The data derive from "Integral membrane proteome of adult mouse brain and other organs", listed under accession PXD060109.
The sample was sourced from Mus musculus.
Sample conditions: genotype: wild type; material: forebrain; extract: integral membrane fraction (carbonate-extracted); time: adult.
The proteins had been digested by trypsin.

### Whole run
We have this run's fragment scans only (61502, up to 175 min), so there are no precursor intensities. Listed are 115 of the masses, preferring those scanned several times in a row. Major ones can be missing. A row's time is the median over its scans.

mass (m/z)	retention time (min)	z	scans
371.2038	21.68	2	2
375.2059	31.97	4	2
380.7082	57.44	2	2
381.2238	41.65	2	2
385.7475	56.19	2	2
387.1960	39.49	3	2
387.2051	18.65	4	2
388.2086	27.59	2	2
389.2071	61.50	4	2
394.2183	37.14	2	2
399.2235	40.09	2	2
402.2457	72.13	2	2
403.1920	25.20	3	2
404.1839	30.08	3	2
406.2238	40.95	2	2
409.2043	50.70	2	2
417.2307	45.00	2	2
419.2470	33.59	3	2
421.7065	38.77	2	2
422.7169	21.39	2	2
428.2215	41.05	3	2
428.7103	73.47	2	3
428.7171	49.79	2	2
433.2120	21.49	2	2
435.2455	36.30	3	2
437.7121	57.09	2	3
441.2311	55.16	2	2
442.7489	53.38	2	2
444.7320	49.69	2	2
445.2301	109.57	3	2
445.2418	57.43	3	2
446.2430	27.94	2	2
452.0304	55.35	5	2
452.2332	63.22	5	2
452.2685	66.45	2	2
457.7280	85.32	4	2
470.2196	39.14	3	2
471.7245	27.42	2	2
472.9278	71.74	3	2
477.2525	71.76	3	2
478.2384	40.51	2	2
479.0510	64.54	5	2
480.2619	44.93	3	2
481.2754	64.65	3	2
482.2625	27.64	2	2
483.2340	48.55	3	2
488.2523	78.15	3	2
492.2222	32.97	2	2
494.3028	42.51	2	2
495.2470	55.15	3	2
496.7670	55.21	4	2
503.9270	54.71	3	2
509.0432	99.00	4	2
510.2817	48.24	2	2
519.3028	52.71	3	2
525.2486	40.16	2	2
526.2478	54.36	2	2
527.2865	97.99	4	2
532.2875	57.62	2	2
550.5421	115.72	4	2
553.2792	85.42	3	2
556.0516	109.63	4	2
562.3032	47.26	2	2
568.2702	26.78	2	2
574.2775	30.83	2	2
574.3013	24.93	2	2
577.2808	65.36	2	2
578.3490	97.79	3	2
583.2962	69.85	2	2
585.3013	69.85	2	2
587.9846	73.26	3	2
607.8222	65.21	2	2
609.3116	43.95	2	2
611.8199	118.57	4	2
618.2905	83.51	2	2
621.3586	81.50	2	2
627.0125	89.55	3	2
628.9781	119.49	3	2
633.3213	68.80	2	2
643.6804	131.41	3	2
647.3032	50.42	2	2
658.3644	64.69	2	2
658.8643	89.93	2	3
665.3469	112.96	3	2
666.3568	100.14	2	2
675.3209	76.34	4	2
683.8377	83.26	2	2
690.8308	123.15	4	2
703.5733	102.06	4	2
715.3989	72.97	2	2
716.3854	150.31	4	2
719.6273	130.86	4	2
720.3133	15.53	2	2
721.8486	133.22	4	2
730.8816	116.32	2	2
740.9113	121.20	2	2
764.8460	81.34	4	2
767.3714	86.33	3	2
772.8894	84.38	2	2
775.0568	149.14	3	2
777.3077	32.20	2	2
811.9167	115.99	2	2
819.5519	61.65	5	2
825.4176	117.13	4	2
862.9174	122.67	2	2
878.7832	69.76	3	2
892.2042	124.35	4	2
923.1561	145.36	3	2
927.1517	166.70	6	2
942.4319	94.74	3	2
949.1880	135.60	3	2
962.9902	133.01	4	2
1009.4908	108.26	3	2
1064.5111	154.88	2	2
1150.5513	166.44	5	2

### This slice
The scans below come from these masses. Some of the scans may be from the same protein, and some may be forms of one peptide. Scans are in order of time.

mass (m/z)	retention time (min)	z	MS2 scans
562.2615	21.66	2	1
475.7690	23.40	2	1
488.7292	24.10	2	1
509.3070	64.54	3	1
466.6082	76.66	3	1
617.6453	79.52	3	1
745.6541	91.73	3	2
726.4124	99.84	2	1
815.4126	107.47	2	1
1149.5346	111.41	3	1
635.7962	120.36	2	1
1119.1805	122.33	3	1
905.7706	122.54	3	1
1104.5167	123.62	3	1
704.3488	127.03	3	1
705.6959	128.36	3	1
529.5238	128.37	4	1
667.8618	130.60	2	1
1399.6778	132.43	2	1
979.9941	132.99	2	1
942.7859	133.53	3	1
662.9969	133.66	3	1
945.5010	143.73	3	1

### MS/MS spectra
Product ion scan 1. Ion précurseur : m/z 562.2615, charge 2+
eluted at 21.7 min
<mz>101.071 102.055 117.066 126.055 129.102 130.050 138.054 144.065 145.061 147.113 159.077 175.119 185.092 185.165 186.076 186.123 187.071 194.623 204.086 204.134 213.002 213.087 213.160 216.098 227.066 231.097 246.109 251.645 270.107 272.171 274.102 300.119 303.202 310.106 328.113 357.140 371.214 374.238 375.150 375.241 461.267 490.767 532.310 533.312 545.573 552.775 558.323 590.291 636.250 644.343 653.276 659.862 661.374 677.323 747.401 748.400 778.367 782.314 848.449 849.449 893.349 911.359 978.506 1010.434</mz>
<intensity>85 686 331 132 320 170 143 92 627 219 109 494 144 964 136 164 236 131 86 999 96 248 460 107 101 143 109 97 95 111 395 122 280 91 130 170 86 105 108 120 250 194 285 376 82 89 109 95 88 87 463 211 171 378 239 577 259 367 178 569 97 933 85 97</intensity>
Assigned peaks: 102.06 immonium E; 175.12 y_1; 185.17 a_2; 213.16 b_2; 251.65 y_4(2+); 371.21 y_3-NH3; 636.25 y_5-NH3; 653.28 y_5; 782.31 y_6; 893.35 y_7-H2O; 911.36 y_7; 1010.43 y_8
Plausible peptides: {"LVEEC[Trioxidation]NGRR": "very likely, 90%"}
Source protein: Phosphatidylserine lipase ABHD16A (Abhd16a, Q9Z1Q2)

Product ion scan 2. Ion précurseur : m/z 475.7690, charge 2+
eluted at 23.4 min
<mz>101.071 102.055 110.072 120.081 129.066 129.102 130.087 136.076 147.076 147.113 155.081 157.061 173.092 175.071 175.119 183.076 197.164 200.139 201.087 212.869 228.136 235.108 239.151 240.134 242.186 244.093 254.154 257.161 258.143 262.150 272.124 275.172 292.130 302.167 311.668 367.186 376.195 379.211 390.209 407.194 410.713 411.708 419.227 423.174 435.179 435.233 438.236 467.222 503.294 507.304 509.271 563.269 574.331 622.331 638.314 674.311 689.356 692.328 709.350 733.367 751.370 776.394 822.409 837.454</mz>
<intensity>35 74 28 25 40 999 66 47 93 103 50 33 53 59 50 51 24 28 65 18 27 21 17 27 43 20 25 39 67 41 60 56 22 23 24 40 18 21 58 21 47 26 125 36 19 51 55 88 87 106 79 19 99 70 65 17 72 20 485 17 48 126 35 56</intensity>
Assigned peaks: 101.07 immonium Q; 102.06 immonium E; 129.10 y_1-H2O; 130.09 y_1-NH3; 136.08 immonium Y; 147.11 y_1; 242.19 b_2; 257.16 y_2-H2O; 258.14 y_2-NH3; 272.12 internal AEA; 275.17 y_2; 410.71 y_7-NH3(2+); 419.23 y_7(2+); 438.24 y_3; 509.27 y_4; 638.31 y_5; 692.33 y_6-NH3; 709.35 y_6; 837.45 y_7
Plausible peptides: {"LKAEAYQK": "near certain, 99%"}
Source protein: Flotillin-2 (Flot2, Q60634)

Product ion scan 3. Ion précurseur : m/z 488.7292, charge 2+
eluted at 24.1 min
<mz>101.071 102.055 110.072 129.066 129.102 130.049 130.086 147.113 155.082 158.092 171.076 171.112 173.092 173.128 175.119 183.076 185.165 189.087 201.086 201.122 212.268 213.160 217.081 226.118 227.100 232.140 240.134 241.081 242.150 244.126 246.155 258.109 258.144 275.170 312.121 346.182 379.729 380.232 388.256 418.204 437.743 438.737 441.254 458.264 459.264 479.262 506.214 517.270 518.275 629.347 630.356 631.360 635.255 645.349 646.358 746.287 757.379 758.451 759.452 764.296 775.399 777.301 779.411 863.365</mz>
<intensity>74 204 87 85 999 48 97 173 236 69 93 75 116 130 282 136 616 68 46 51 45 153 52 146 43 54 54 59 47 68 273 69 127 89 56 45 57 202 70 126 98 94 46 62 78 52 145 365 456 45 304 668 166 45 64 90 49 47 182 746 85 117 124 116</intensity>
Against scan 1, this peptide measures about 147.06 Da lighter. Shared peaks include scan 1's b_2 and y_1. Moved by the same mass: that scan's y_5 to 506.21 (y_4 here), y_6 to 635.26 (y_5 here), y_7 to 764.30 (y_6 here), y_8 to 863.37 (y_7 here).
Assigned peaks: 102.06 immonium E; 158.09 y_1-NH3; 175.12 y_1; 185.17 a_2; 213.16 b_2; 232.14 y_2; 346.18 y_3; 506.21 y_4; 635.26 y_5; 746.29 y_6-H2O; 764.30 y_6; 863.37 y_7
Plausible peptides: {"LVEEC[Carbamidomethyl]NGR": "near certain, 99%"}
Source protein: Phosphatidylserine lipase ABHD16A (Abhd16a, Q9Z1Q2)

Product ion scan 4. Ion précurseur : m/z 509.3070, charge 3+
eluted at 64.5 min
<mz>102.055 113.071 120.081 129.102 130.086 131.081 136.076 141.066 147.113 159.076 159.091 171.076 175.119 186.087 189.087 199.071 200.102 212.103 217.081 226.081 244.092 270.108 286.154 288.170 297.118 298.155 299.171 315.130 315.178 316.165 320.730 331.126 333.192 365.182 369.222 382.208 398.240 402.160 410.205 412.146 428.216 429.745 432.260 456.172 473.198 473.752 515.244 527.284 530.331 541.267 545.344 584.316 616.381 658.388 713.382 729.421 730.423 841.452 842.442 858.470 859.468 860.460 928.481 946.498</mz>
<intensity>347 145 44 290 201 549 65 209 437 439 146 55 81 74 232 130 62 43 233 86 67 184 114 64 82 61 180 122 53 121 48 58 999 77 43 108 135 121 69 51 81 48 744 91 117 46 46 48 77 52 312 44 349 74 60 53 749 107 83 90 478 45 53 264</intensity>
Assigned peaks: 102.06 immonium E; 129.10 b_2(2+); 175.12 y_1; 429.75 y_7(2+); 530.33 y_4; 658.39 y_5; 729.42 y_6; 841.45 y_7-NH3; 858.47 y_7
Plausible peptides: {"KKQIAVEAQEILR": "very likely, 90%"}
Source protein: Flotillin-2 (Flot2, Q60634)
Probably co-isolated: ASENAIVWK (2+, m/z 509.27): 147.11 y_1; 159.08 b_2; 333.19 y_2; 402.16 b_4; 432.26 y_3; 473.20 b_5; 545.34 y_4; 616.38 y_5; 730.42 y_6; 859.47 y_7; 946.50 y_8

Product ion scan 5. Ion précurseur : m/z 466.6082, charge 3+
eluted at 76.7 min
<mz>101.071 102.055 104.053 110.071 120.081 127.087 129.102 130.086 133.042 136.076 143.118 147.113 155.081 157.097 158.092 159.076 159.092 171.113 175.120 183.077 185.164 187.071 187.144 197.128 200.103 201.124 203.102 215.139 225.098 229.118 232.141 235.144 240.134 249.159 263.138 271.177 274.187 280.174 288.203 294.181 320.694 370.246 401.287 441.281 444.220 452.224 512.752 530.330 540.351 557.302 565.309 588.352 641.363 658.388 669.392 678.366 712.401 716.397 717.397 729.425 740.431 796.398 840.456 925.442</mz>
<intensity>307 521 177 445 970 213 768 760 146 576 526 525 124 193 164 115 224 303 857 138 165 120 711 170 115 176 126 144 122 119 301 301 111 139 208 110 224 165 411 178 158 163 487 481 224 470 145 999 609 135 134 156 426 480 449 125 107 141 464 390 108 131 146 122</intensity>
Compared with scan 4, the neutral mass is about 128.10 Da lighter. Recurring here: that scan's y_1, y_4, y_5 and y_6.
Assigned peaks: 101.07 immonium Q; 102.06 immonium E; 120.08 b_2-H2O(2+); 158.09 y_1-NH3; 175.12 y_1; 240.13 b_2-NH3; 271.18 y_2-NH3; 288.20 y_2; 320.69 y_5-H2O(2+); 370.25 b_3; 401.29 y_3; 441.28 b_4; 530.33 y_4; 540.35 b_5; 641.36 y_5-NH3; 658.39 y_5; 669.39 b_6; 712.40 y_6-NH3; 729.43 y_6; 740.43 b_7; 840.46 y_7-H2O
Plausible peptides: {"KQIAVEAQEILR": "near certain, 99%"}
Source protein: Flotillin-2 (Flot2, Q60634)

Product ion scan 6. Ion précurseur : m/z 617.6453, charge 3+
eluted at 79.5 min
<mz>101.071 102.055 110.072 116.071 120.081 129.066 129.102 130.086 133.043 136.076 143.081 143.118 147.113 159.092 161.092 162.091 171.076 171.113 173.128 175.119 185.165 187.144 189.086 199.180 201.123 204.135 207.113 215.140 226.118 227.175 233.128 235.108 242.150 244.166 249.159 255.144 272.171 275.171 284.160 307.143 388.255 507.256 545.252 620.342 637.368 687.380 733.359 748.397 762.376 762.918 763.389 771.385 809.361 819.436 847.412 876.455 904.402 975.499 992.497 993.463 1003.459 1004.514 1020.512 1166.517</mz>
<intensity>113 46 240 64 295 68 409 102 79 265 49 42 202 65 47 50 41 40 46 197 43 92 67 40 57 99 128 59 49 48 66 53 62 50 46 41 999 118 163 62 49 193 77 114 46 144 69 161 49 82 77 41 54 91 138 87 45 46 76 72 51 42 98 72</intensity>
Assigned peaks: 101.07 immonium Q; 102.06 immonium E; 110.07 immonium H; 129.10 y_1-H2O; 130.09 y_1-NH3; 133.04 immonium C(cam); 147.11 y_1; 201.12 y_2-NH3; 242.15 internal IGA; 275.17 y_3; 388.26 y_4; 507.26 b_4; 620.34 b_5; 687.38 y_7; 748.40 b_6; 819.44 b_7; 847.41 y_8; 876.46 b_8; 1004.51 b_9
Plausible peptides: {"[Formyl]-EIVHIQAGQC[Carbamidomethyl]GNQIGAK": "toss-up, 45%", "[Formyl]-EIVHLQAGQC[Carbamidomethyl]GNQIGAK": "toss-up, 45%"}
I/L variants: identical fragment masses.
Source protein: Tubulin beta-4B chain (Tubb4b, P68372) (or a close relative)

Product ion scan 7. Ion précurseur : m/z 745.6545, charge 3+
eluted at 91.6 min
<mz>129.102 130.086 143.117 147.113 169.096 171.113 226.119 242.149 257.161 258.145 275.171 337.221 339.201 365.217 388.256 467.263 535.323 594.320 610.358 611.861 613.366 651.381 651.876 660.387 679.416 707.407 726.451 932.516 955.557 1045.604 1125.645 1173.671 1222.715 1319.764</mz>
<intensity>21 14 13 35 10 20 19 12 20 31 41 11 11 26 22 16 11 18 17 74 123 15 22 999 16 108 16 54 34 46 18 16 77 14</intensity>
Assigned peaks: nothing assigned
Plausible peptides: no reliable match

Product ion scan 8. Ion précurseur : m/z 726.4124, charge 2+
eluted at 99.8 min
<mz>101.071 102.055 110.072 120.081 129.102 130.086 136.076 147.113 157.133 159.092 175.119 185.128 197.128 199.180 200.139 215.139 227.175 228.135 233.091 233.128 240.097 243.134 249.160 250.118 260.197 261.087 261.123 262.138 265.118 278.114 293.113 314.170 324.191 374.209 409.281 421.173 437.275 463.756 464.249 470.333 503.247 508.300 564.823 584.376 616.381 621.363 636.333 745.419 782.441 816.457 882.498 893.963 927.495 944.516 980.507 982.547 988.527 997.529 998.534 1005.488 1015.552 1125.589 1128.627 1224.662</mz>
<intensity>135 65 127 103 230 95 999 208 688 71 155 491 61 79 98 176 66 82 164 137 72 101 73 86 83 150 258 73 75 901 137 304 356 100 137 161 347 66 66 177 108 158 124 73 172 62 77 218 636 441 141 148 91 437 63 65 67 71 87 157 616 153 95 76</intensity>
Assigned peaks: 101.07 immonium Q; 102.06 immonium E; 175.12 y_1; 324.19 b_3; 409.28 a_4; 437.28 b_4; 463.76 y_8-H2O(2+); 464.25 y_8-NH3(2+); 564.82 y_10(2+); 616.38 y_5; 621.36 y_11(2+); 745.42 y_6; 816.46 y_7; 927.50 y_8-NH3; 944.52 y_8; 998.53 y_9-NH3; 1015.55 y_9; 1128.63 y_10
Plausible peptides: {"[Gln->pyro-Glu]-QVLLAQAEAEKIR": "near certain, 99%"}
Source protein: Flotillin-2 (Flot2, Q60634)

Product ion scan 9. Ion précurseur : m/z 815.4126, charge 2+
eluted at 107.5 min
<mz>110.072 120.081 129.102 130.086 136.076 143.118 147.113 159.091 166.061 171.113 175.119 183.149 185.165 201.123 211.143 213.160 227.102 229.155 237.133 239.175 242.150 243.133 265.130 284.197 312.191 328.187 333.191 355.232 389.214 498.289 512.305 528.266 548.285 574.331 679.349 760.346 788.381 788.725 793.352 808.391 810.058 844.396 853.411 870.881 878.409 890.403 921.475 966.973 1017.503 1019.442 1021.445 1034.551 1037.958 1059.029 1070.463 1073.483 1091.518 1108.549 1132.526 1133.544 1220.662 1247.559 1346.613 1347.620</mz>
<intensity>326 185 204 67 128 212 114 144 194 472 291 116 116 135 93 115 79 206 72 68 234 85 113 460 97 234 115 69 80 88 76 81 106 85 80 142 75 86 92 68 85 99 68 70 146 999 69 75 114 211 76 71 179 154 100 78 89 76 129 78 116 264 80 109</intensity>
Assigned peaks: 143.12 a_2; 171.11 b_2; 175.12 y_1; 284.20 b_3; 328.19 internal LVD; 389.21 y_3; 498.29 b_5; 793.35 y_7; 890.40 y_8; 1019.44 y_9; 1132.53 y_10; 1247.56 y_11; 1346.61 y_12; 1347.62 y_12 M+1
Plausible peptides: {"AVLVDLEPGTMDS[Formyl]VR": "very likely, 85%"}
Source protein: Tubulin beta-4B chain (Tubb4b, P68372) (or a close relative)

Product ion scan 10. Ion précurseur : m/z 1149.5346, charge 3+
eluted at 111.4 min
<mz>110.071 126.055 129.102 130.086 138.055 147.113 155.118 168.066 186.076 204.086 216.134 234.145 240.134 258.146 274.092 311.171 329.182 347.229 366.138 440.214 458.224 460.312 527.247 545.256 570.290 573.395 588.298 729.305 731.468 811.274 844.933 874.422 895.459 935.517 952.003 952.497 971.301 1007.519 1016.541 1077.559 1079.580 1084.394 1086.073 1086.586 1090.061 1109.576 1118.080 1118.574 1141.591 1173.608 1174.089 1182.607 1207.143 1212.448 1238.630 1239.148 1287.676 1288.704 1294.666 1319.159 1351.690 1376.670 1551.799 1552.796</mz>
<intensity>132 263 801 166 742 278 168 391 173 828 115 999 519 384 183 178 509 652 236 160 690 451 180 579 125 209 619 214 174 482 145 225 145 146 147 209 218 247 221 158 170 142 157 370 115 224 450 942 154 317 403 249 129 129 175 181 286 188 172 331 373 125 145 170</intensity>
Assigned peaks: 110.07 immonium H; 129.10 y_1-H2O; 130.09 y_1-NH3; 147.11 y_1; 216.13 y_2-H2O; 234.15 y_2; 240.13 b_2-H2O; 258.15 b_2; 311.17 b_3-H2O; 329.18 b_3; 347.23 y_3; 440.21 b_4-H2O; 458.22 b_4; 460.31 y_4; 527.25 b_5-H2O; 545.26 b_5; 573.40 y_5; 731.47 y_7; 811.27 b_7; 844.93 y_18(2+); 895.46 y_19(2+); 935.52 y_9; 952.00 y_20(2+); 952.50 y_20(2+) M+1; 971.30 b_8; 1007.52 y_21-NH3(2+); 1079.58 y_11; 1084.39 b_9; 1086.07 y_23-CH4SO(2+); 1109.58 y_23-NH3(2+); 1118.08 y_23(2+); 1118.57 y_23(2+) M+1; 1212.45 b_10; 1238.63 y_25(2+); 1294.67 y_14; 1351.69 y_15; 1551.80 y_17; 1552.80 y_17 M+1
Plausible peptides: {"KEAESC[Trioxidation]DC[Carbamidomethyl]LQGFQLTHSLGGGTGSGM[Oxidation]GTLLISK": "very likely, 85%"}
Source protein: Tubulin beta-4B chain (Tubb4b, P68372) (or a close relative)

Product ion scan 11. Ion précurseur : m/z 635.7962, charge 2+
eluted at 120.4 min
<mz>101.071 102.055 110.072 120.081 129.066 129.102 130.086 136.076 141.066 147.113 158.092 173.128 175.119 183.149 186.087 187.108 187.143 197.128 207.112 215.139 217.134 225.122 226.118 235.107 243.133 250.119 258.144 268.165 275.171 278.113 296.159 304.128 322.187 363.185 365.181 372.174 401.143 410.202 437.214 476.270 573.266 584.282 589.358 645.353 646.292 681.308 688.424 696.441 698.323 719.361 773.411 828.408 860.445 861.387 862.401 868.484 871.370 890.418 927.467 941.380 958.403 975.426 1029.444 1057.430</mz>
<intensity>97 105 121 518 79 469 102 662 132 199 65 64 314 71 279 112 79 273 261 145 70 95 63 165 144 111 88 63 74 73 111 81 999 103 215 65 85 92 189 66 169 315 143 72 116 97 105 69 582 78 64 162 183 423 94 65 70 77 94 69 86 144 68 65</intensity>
Assigned peaks: 101.07 immonium Q; 120.08 immonium F; 136.08 immonium Y; 158.09 y_1-NH3; 175.12 y_1; 186.09 internal AN; 197.13 a_2; 207.11 b_2-H2O; 225.12 b_2; 250.12 internal NY-CO; 268.17 a_3; 278.11 internal NY; 296.16 b_3; 322.19 y_2; 410.20 b_4; 437.21 y_3; 573.27 b_5; 584.28 y_4; 698.32 y_5; 861.39 y_6; 958.40 y_7-NH3; 975.43 y_7; 1029.44 y_8-NH3
Plausible peptides: {"[Gln->pyro-Glu]-QLANYNFDFR": "near certain, 99%"}
Source protein: Phosphatidylserine lipase ABHD16A (Abhd16a, Q9Z1Q2)
Probably co-isolated: AYLELEITLSQEQIQK (3+, m/z 636.01): 147.11 y_1; 235.11 b_2; 275.17 y_2; 645.35 y_5; 719.36 b_6; 773.41 y_6; 860.45 y_7

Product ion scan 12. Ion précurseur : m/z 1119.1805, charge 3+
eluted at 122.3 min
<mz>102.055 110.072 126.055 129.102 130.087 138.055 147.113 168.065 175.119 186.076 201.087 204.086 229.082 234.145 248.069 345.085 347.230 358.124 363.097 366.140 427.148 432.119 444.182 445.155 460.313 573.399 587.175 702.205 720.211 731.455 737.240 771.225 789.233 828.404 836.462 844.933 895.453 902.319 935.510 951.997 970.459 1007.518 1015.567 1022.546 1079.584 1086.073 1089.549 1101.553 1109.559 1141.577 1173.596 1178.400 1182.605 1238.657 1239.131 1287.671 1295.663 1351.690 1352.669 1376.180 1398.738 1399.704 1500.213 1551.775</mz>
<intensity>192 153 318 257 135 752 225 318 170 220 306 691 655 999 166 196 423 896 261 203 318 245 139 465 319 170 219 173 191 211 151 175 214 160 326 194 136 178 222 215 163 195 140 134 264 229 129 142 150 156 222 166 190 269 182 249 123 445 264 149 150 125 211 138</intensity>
Compared with scan 10, this peptide measures about 91.06 Da lighter. Recurring here: scan 10's y_9, y_11, y_15, y_17, y_18(2+), y_19(2+), y_20(2+) and y_25(2+). Shifted by that mass: scan 10's b_7 to 720.21 (b_6 here).
Assigned peaks: 102.06 immonium E; 110.07 immonium H; 129.10 y_1-H2O; 130.09 y_1-NH3; 147.11 y_1; 201.09 a_2; 229.08 b_2; 234.15 y_2; 248.07 internal SC[Carbamidomethyl]; 345.09 internal SC[Carbamidomethyl]D-H2O; 347.23 y_3; 358.12 b_3; 363.10 internal SC[Carbamidomethyl]D; 427.15 b_4-H2O; 445.16 b_4; 460.31 y_4; 573.40 y_5; 587.18 b_5-H2O; 702.21 b_6-H2O; 720.21 b_6; 731.46 y_7; 844.93 y_18(2+); 895.45 y_19(2+); 935.51 y_9; 952.00 y_20(2+); 1007.52 y_21-NH3(2+); 1022.55 y_10; 1079.58 y_11; 1089.55 y_22(2+); 1109.56 y_23-NH3(2+); 1173.60 y_24-NH3(2+); 1178.40 b_10; 1238.66 y_25(2+); 1351.69 y_15; 1376.18 y_27(2+); 1551.78 y_17
Plausible peptides: {"[Formyl]-EAESC[Carbamidomethyl]DC[Carbamidomethyl]LQGFQLTHSLGGGTGSGM[Oxidation]GTLLISK": "very likely, 90%"}
Source protein: Tubulin beta-4B chain (Tubb4b, P68372) (or a close relative)

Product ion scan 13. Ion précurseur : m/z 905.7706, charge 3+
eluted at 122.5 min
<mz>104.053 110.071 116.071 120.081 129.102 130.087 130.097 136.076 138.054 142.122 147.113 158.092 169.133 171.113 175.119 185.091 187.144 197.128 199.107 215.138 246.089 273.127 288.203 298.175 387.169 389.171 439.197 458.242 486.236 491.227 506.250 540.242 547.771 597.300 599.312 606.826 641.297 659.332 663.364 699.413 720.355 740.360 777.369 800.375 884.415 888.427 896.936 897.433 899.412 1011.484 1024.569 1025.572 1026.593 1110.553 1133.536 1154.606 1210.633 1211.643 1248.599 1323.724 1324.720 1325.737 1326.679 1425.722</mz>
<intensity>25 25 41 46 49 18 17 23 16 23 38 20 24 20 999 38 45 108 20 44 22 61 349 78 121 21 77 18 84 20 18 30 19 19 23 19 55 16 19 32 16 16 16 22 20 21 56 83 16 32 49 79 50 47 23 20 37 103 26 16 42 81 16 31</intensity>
Assigned peaks: 104.05 immonium M; 110.07 immonium H; 136.08 immonium Y; 158.09 y_1-NH3; 171.11 internal TP-CO; 175.12 y_1; 187.14 a_2; 197.13 b_2-H2O; 199.11 internal TP; 215.14 b_2; 288.20 y_2; 298.18 b_3-H2O; 439.20 y_3; 540.24 y_4; 641.30 y_5; 659.33 b_6-H2O; 740.36 y_6; 884.42 y_8; 1326.68 b_12; 1425.72 b_13
Plausible peptides: {"LTTPTYGDLNHLVSATM[Oxidation]SGVTTC[Trioxidation]LR": "toss-up, 40%"}
Source protein: Tubulin beta-4B chain (Tubb4b, P68372) (or a close relative), if the peptide is right

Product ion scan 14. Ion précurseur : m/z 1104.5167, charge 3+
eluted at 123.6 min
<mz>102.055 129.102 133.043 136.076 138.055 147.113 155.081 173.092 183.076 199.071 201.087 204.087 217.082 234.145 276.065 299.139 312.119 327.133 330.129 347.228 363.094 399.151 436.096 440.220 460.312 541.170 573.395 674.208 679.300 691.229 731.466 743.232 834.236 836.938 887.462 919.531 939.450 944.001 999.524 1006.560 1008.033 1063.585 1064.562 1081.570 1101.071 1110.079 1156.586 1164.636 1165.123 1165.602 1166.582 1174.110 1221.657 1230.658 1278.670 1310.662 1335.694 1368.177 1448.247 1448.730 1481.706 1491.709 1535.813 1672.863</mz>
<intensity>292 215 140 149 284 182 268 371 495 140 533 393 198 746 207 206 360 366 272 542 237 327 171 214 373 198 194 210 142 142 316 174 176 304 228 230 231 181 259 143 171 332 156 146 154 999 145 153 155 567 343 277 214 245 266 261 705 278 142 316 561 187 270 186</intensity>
Compared with scan 12, this peptide measures about 43.99 Da lighter. Recurring here: that scan's y_1, y_2, y_3, y_4, y_5 and y_7.
Assigned peaks: 102.06 a_1; 129.10 y_1-H2O; 133.04 immonium C(cam); 147.11 y_1; 173.09 a_2; 183.08 b_2-H2O; 199.07 internal ES-H2O; 201.09 b_2; 217.08 internal ES; 234.15 y_2; 276.07 internal C[Carbamidomethyl]D; 312.12 b_3-H2O; 330.13 b_3; 347.23 y_3; 363.09 internal SC[Carbamidomethyl]D; 399.15 b_4-H2O; 436.10 internal C[Carbamidomethyl]DC[Carbamidomethyl]; 460.31 y_4; 573.40 y_5; 674.21 b_6-H2O; 731.47 y_7; 834.24 b_7-H2O; 836.94 y_18(2+); 887.46 y_19(2+); 919.53 y_9; 944.00 y_20(2+); 999.52 y_21-NH3(2+); 1006.56 y_10; 1008.03 y_21(2+); 1063.59 y_11; 1081.57 y_22(2+); 1101.07 y_23-H2O(2+); 1110.08 y_23(2+); 1164.64 y_12; 1165.60 y_24-NH3(2+); 1174.11 y_24(2+); 1221.66 y_13; 1230.66 y_25(2+); 1278.67 y_14; 1310.66 y_26(2+); 1335.69 y_15; 1368.18 y_27(2+); 1491.71 y_29(2+); 1535.81 y_17; 1672.86 y_18
Plausible peptides: {"EAESC[Carbamidomethyl]DC[Carbamidomethyl]LQGFQLTHSLGGGTGSGMGTLLISK": "near certain, 99%"}
Source protein: Tubulin beta-4B chain (Tubb4b, P68372) (or a close relative)

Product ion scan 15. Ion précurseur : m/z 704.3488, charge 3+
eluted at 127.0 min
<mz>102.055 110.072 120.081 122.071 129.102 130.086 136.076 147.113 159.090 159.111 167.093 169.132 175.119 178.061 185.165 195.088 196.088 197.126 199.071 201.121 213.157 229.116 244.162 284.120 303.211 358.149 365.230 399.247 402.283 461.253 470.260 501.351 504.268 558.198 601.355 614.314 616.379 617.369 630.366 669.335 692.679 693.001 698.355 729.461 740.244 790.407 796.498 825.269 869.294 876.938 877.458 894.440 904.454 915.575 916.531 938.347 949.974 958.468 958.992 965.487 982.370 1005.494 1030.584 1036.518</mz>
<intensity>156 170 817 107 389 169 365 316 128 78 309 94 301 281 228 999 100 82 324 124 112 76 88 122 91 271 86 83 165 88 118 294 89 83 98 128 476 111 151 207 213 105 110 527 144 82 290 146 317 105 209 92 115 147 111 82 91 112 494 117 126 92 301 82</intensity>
Assigned peaks: 102.06 immonium E; 110.07 immonium H; 129.10 y_1-H2O; 130.09 y_1-NH3; 136.08 immonium Y; 147.11 y_1; 167.09 a_2; 185.17 internal LV-CO; 195.09 b_2; 201.12 internal LD-CO; 213.16 internal LV; 229.12 internal LD; 303.21 y_2; 358.15 b_3; 365.23 y_6(2+); 402.28 y_3; 501.35 y_4; 616.38 y_5; 698.36 precursor-H2O(3+); 729.46 y_6; 869.29 b_8; 877.46 y_16(2+); 915.58 y_8; 949.97 y_17-H2O(2+); 958.99 y_17(2+); 982.37 b_9; 1030.58 y_9
Plausible peptides: {"GHYTEGAELVDSVLDVVRK with an aluminium ion in place of three protons (+23.958 Da) (unlocalised)": "very likely, 90%"}
Source protein: Tubulin beta-4B chain (Tubb4b, P68372) (or a close relative)

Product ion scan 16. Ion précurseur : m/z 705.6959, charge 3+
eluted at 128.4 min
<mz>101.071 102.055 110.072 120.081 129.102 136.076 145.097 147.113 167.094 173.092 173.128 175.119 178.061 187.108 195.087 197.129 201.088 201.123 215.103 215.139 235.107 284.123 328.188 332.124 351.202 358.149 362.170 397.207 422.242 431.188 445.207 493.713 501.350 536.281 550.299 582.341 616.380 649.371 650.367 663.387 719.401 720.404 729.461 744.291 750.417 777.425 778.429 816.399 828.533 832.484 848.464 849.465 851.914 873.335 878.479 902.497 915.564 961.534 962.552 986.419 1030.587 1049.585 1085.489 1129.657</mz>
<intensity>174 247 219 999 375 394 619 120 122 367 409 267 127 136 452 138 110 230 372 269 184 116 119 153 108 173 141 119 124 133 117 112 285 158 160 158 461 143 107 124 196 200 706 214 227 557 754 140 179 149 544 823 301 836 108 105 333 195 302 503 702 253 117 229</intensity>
Against scan 15, this peptide measures about 4.04 Da heavier. Recurring here: that scan's b_2, b_3, y_1, y_4, y_5, y_6, y_8 and y_9. Moved by the same mass: scan 15's b_8 to 873.34, b_9 to 986.42.
Assigned peaks: 102.06 immonium E; 110.07 immonium H; 129.10 y_1-H2O; 136.08 immonium Y; 147.11 y_1; 167.09 a_2; 195.09 b_2; 328.19 internal LVD; 358.15 b_3; 493.71 b_9(2+); 501.35 y_4; 616.38 y_5; 729.46 y_6; 744.29 b_7; 750.42 y_14(2+); 828.53 y_7; 873.34 b_8; 915.56 y_8; 986.42 b_9; 1030.59 y_9; 1085.49 b_10; 1129.66 y_10
Plausible peptides: {"GHYT[Formyl]EGAELVDSVLDVVRK": "very likely, 85%"}
Source protein: Tubulin beta-4B chain (Tubb4b, P68372) (or a close relative)

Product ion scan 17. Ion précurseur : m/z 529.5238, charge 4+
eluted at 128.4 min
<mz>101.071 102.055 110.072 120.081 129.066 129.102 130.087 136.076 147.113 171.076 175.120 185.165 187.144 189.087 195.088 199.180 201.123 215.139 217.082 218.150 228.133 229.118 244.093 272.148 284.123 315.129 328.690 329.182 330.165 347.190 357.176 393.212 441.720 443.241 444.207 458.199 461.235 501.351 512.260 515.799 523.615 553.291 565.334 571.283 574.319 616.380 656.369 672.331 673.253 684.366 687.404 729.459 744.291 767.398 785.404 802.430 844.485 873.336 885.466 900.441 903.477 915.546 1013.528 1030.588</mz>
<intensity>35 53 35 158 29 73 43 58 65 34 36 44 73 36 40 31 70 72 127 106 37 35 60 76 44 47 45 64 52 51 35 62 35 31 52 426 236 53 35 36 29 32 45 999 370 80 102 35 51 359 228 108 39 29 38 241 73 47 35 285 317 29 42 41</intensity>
Assigned peaks: 102.06 immonium E; 110.07 immonium H; 129.10 y_1-H2O; 130.09 y_1-NH3; 136.08 immonium Y; 147.11 y_1; 195.09 a_2; 501.35 y_4; 515.80 y_9(2+); 565.33 y_10(2+); 616.38 y_5; 673.25 b_6; 729.46 y_6; 744.29 b_7; 873.34 b_8; 915.55 y_8; 1030.59 y_9
Plausible peptides: {"[Formyl]-GHYTEGAELVDSVLDVVRK": "long shot, 30%", "GHYT[Formyl]EGAELVDSVLDVVRK": "long shot, 10%"}
The site of the modification is ambiguous.
Source protein: Tubulin beta-4B chain (Tubb4b, P68372) (or a close relative), if the peptide is right

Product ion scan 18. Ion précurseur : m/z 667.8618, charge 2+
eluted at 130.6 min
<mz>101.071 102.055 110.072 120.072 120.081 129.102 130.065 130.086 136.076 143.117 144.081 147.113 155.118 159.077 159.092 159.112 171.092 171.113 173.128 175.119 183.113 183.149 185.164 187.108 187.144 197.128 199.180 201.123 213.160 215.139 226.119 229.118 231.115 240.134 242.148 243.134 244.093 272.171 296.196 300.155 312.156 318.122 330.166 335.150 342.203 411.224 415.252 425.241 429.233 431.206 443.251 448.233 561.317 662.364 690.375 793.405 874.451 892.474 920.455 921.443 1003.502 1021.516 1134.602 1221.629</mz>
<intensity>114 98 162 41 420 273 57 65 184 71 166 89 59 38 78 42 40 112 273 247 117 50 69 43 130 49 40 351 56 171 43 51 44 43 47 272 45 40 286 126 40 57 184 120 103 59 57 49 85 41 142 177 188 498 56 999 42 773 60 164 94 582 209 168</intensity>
Assigned peaks: 102.06 immonium E; 173.13 a_2; 175.12 y_1; 183.11 b_2-H2O; 187.14 internal TI-CO; 197.13 internal TI-H2O; 201.12 b_2; 215.14 internal TI; 229.12 internal EV; 231.12 internal VM; 243.13 internal LE; 296.20 b_3-H2O; 312.16 internal SLE-H2O; 318.12 y_2-NH3; 330.17 internal SLE; 335.15 y_2; 342.20 internal LEV; 415.25 a_4; 425.24 b_4-H2O; 429.23 internal SLEV; 431.21 y_3-NH3; 443.25 b_4; 448.23 y_3; 561.32 y_4; 662.36 y_5; 793.41 y_6; 892.47 y_7; 1003.50 y_8-H2O; 1021.52 y_8; 1134.60 y_9; 1221.63 y_10
Plausible peptides: {"LSLEVMTILC[Carbamidomethyl]R": "near certain, 99%"}
Source protein: a variant or close relative of Flotillin-2 (Flot2, Q60634)

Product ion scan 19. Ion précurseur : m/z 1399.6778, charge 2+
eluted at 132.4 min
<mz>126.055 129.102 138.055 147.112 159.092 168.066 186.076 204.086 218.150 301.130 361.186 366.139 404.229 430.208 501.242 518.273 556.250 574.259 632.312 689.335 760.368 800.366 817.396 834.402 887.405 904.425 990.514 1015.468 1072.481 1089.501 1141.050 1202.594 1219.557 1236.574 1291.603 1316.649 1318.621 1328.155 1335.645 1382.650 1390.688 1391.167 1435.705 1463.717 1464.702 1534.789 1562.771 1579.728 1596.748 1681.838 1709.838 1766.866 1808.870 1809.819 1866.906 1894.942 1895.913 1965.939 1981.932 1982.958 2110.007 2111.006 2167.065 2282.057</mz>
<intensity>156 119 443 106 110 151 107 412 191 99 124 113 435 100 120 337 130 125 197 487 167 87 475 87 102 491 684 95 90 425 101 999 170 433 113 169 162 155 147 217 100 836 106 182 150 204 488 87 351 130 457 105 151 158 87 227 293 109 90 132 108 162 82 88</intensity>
Assigned peaks: 129.10 y_1-H2O; 147.11 y_1; 159.09 immonium W; 218.15 y_2; 301.13 internal NW; 361.19 internal NFV; 404.23 y_3; 430.21 internal PFGQ; 501.24 y_4-NH3; 518.27 y_4; 556.25 b_6-H2O; 574.26 b_6; 632.31 y_5; 689.34 y_6; 760.37 y_7; 800.37 y_8-NH3; 817.40 y_8; 834.40 b_8; 887.41 y_9-NH3; 904.43 y_9; 990.51 b_9; 1015.47 y_10-NH3; 1072.48 y_11-NH3; 1089.50 y_11; 1141.05 b_22(2+); 1202.59 b_11; 1219.56 y_12-NH3; 1236.57 y_12; 1316.65 b_12; 1318.62 y_13-NH3; 1335.65 y_13; 1390.69 precursor-H2O(2+); 1391.17 precursor-NH3(2+); 1435.71 a_13; 1463.72 b_13; 1464.70 y_14-H2O; 1562.77 b_14; 1579.73 y_15-NH3; 1596.75 y_15; 1681.84 a_15; 1709.84 b_15; 1766.87 b_16; 1894.94 b_17; 1981.93 b_18; 2110.01 b_20; 2111.01 b_20 M+1
Plausible peptides: {"SGPFGQIFRPDNFVFGQSGAGNNWAK": "near certain, 99%"}
Source protein: Tubulin beta-4B chain (Tubb4b, P68372) (or a close relative)

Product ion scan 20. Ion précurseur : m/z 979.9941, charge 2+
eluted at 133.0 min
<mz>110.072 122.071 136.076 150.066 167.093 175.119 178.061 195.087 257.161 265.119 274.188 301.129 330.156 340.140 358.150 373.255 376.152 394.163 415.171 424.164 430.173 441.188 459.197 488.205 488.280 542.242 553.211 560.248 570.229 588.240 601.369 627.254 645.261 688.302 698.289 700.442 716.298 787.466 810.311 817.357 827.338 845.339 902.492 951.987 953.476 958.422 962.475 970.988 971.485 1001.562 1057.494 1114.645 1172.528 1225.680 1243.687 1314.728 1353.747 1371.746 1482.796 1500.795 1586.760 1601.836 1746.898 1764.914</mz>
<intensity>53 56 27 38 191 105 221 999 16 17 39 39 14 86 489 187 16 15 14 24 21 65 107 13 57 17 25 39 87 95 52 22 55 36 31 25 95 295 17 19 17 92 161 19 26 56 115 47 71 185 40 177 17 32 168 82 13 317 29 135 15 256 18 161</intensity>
Assigned peaks: 110.07 immonium H; 136.08 immonium Y; 167.09 a_2; 175.12 y_1; 195.09 b_2; 257.16 y_2-NH3; 265.12 internal YT; 274.19 y_2; 301.13 internal HY; 330.16 a_3; 340.14 b_3-H2O; 358.15 b_3; 373.26 y_3; 376.15 internal YTE-H2O; 394.16 internal YTE; 441.19 b_4-H2O; 459.20 b_4; 488.28 y_4; 560.25 a_5; 570.23 b_5-H2O; 588.24 b_5; 601.37 y_5; 627.25 b_6-H2O; 645.26 b_6; 688.30 a_7; 698.29 b_7-H2O; 716.30 b_7; 787.47 y_7; 827.34 b_8-H2O; 845.34 b_8; 902.49 y_8; 958.42 b_9; 970.99 precursor-H2O(2+); 971.49 precursor-NH3(2+); 1001.56 y_9; 1057.49 b_10; 1114.65 y_10; 1172.53 b_11; 1225.68 y_11-H2O; 1243.69 y_11; 1314.73 y_12; 1353.75 y_13-H2O; 1371.75 y_13; 1500.80 y_14; 1601.84 y_15; 1746.90 y_16-H2O; 1764.91 y_16
Plausible peptides: {"GHYTEGAELVDSVLDVVR": "near certain, 99%"}
Source protein: Tubulin beta-4B chain (Tubb4b, P68372) (or a close relative)

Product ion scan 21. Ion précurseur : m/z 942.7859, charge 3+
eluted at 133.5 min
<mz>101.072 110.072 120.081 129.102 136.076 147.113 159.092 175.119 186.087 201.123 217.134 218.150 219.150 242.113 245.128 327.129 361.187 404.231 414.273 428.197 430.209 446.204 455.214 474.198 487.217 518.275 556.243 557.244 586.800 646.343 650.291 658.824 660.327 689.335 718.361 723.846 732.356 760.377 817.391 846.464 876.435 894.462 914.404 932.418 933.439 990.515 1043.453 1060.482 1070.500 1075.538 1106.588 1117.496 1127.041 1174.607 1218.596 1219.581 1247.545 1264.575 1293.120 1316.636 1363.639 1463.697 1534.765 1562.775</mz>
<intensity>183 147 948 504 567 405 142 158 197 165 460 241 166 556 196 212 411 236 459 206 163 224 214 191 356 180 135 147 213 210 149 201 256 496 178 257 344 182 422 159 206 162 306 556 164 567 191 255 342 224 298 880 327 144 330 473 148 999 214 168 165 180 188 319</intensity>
Compared with scan 19, this peptide measures about 27.99 Da heavier. Recurring here: that scan's b_14, y_1, y_2, y_3, y_4, y_6, y_7 and y_8. Shifted by that mass: that scan's y_9 to 932.42, y_11 to 1117.50, y_12 to 1264.58, y_13 to 1363.64.
Assigned peaks: 101.07 immonium Q; 120.08 immonium F; 129.10 y_1-H2O; 147.11 y_1; 159.09 immonium W; 186.09 internal GQ; 201.12 y_2-NH3; 217.13 internal PF-CO; 218.15 y_2; 242.11 b_3; 245.13 internal PF; 327.13 internal PDN; 361.19 internal NFV; 404.23 y_3; 428.20 b_5-H2O; 430.21 internal PFGQ; 446.20 b_5; 474.20 internal PDNF; 518.28 y_4; 556.24 b_6-H2O; 557.24 b_6-NH3; 658.82 b_12(2+); 689.34 y_6; 723.85 b_13-NH3(2+); 732.36 b_13(2+); 760.38 y_7; 817.39 y_8; 914.40 y_9-H2O; 932.42 y_9; 990.52 b_9; 1043.45 y_10-NH3; 1060.48 y_10; 1070.50 y_19(2+); 1117.50 y_11; 1127.04 y_20(2+); 1219.58 y_22(2+); 1247.55 y_12-NH3; 1264.58 y_12; 1293.12 y_23(2+); 1316.64 b_12; 1363.64 y_13; 1463.70 b_13; 1562.78 b_14
Plausible peptides: {"SGPFGQIFRPDNFVFGQS[Formyl]GAGNNWAK": "very likely, 90%"}
Source protein: Tubulin beta-4B chain (Tubb4b, P68372) (or a close relative)

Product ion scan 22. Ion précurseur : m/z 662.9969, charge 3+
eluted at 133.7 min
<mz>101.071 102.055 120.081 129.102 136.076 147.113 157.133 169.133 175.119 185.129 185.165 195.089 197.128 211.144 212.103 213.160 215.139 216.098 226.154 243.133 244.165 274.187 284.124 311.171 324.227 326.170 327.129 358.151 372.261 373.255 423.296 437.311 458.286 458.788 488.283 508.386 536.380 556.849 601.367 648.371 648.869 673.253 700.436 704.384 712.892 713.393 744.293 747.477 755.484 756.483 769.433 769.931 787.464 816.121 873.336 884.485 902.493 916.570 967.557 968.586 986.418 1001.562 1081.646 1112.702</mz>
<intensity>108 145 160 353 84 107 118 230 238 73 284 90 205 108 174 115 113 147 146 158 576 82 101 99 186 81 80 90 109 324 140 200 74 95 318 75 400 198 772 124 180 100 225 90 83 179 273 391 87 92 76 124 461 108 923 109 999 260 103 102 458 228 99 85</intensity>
Relative to scan 20, this peptide measures about 28.00 Da heavier. Recurring here: that scan's y_1, y_2, y_3, y_4, y_5, y_7, y_8 and y_9. Moved by the same mass: scan 20's b_6 to 673.25, b_7 to 744.29, b_8 to 873.34, b_9 to 986.42.
Assigned peaks: 102.06 immonium E; 136.08 immonium Y; 175.12 y_1; 185.17 internal LV-CO; 195.09 b_2; 213.16 internal LV; 215.14 internal EL-CO; 243.13 internal EL; 274.19 y_2; 358.15 b_3; 373.26 y_3; 488.28 y_4; 601.37 y_5; 673.25 b_6; 700.44 y_6; 744.29 b_7; 787.46 y_7; 873.34 b_8; 884.49 y_8-H2O; 902.49 y_8; 986.42 b_9; 1001.56 y_9
Plausible peptides: {"GHYT[Formyl]EGAELVDSVLDVVR": "very likely, 85%"}
Source protein: Tubulin beta-4B chain (Tubb4b, P68372) (or a close relative)

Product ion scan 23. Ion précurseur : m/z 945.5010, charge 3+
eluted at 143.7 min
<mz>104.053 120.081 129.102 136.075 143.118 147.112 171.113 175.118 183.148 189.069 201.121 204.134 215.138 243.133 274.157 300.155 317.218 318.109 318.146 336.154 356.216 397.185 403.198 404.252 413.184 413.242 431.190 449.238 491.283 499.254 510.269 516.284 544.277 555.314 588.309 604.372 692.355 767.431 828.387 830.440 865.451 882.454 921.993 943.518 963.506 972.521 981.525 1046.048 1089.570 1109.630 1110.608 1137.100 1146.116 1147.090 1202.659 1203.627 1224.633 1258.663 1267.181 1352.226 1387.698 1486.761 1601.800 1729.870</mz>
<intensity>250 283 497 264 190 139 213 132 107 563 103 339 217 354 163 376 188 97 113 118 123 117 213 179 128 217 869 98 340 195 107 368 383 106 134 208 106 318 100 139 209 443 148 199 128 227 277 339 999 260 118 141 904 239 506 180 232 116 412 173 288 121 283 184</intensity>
Assigned peaks: 104.05 immonium M; 120.08 immonium F; 129.10 y_1-H2O; 136.08 immonium Y; 143.12 internal GI-CO; 147.11 y_1; 171.11 internal GI; 189.07 b_2; 201.12 internal LS; 204.13 y_2; 215.14 internal TI; 243.13 internal IE; 274.16 a_3; 300.16 internal GIE; 317.22 y_3; 318.15 internal SFT-H2O; 336.15 internal SFT; 356.22 internal IEI; 403.20 a_4; 404.25 y_4; 413.18 b_4-H2O; 413.24 internal GIEI; 431.19 b_4; 449.24 internal LSFT; 491.28 y_5; 516.28 a_5; 544.28 b_5; 555.31 y_10(2+); 604.37 y_6; 767.43 y_7; 865.45 y_15(2+); 882.45 y_8; 921.99 y_16(2+); 963.51 y_9-H2O; 972.52 y_17(2+); 981.53 y_9; 1046.05 y_18(2+); 1089.57 y_19(2+); 1109.63 y_10; 1137.10 y_20-H2O(2+); 1146.12 y_20(2+); 1202.66 y_21(2+); 1224.63 y_11; 1258.66 y_22-NH3(2+); 1267.18 y_22(2+); 1352.23 y_24(2+); 1387.70 y_12; 1486.76 y_13; 1601.80 y_14; 1729.87 y_15
Plausible peptides: {"MGIEILSFTIKDVYDKVDYLSSLGK": "near certain, 99%"}
Source protein: Flotillin-2 (Flot2, Q60634)

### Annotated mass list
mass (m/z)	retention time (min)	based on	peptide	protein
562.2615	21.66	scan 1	LVEEC[Trioxidation]NGRR	Abhd16a
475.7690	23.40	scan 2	LKAEAYQK	Flot2
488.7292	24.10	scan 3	LVEEC[Carbamidomethyl]NGR	Abhd16a
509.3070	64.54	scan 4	KKQIAVEAQEILR	Flot2
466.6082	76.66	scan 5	KQIAVEAQEILR	Flot2
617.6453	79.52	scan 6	[Formyl]-EIVHIQAGQC[Carbamidomethyl]GNQIGAK (I or L uncertain)	Tubb4b (or a close relative)
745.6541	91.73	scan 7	not assigned	-
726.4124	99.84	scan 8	[Gln->pyro-Glu]-QVLLAQAEAEKIR	Flot2
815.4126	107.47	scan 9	AVLVDLEPGTMDS[Formyl]VR	Tubb4b (or a close relative)
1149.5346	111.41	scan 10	KEAESC[Trioxidation]DC[Carbamidomethyl]LQGFQLTHSLGGGTGSGM[Oxidation]GTLLISK	Tubb4b (or a close relative)
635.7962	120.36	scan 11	[Gln->pyro-Glu]-QLANYNFDFR	Abhd16a
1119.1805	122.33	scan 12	[Formyl]-EAESC[Carbamidomethyl]DC[Carbamidomethyl]LQGFQLTHSLGGGTGSGM[Oxidation]GTLLISK	Tubb4b (or a close relative)
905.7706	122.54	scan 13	LTTPTYGDLNHLVSATM[Oxidation]SGVTTC[Trioxidation]LR (only a guess)	Tubb4b (or a close relative), if the peptide is right
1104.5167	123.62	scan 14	EAESC[Carbamidomethyl]DC[Carbamidomethyl]LQGFQLTHSLGGGTGSGMGTLLISK	Tubb4b (or a close relative)
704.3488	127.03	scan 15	GHYTEGAELVDSVLDVVRK with an aluminium ion in place of three protons (+23.958 Da); the site is not settled	Tubb4b (or a close relative)
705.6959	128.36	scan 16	GHYT[Formyl]EGAELVDSVLDVVRK	Tubb4b (or a close relative)
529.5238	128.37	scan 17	[Formyl]-GHYTEGAELVDSVLDVVRK (only a guess)	Tubb4b (or a close relative), if the peptide is right
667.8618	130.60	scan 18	LSLEVMTILC[Carbamidomethyl]R	a variant or close relative of Flot2
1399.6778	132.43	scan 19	SGPFGQIFRPDNFVFGQSGAGNNWAK	Tubb4b (or a close relative)
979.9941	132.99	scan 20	GHYTEGAELVDSVLDVVR	Tubb4b (or a close relative)
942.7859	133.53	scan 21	SGPFGQIFRPDNFVFGQS[Formyl]GAGNNWAK	Tubb4b (or a close relative)
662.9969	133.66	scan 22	GHYT[Formyl]EGAELVDSVLDVVR	Tubb4b (or a close relative)
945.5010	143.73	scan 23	MGIEILSFTIKDVYDKVDYLSSLGK	Flot2

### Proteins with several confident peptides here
- Scans 1, 3 and 11: 3 peptides of Phosphatidylserine lipase ABHD16A (Abhd16a, Q9Z1Q2). These scans cover residues 145-154 and 244-252 of its 558 residues.
- Scans 2, 4, 5, 8, 18 and 23: 6 peptides of Flotillin-2 (Flot2, Q60634) or of its close relatives.
- Scans 6, 9, 10, 12, 14, 15, 16, 19, 20, 21 and 22: 7 peptides of Tubulin beta-4B chain (Tubb4b, P68372). These scans cover residues 3-19 and 63-154 of its 445 residues. Each could also come from a close relative. Scans 13 and 17 may belong here too.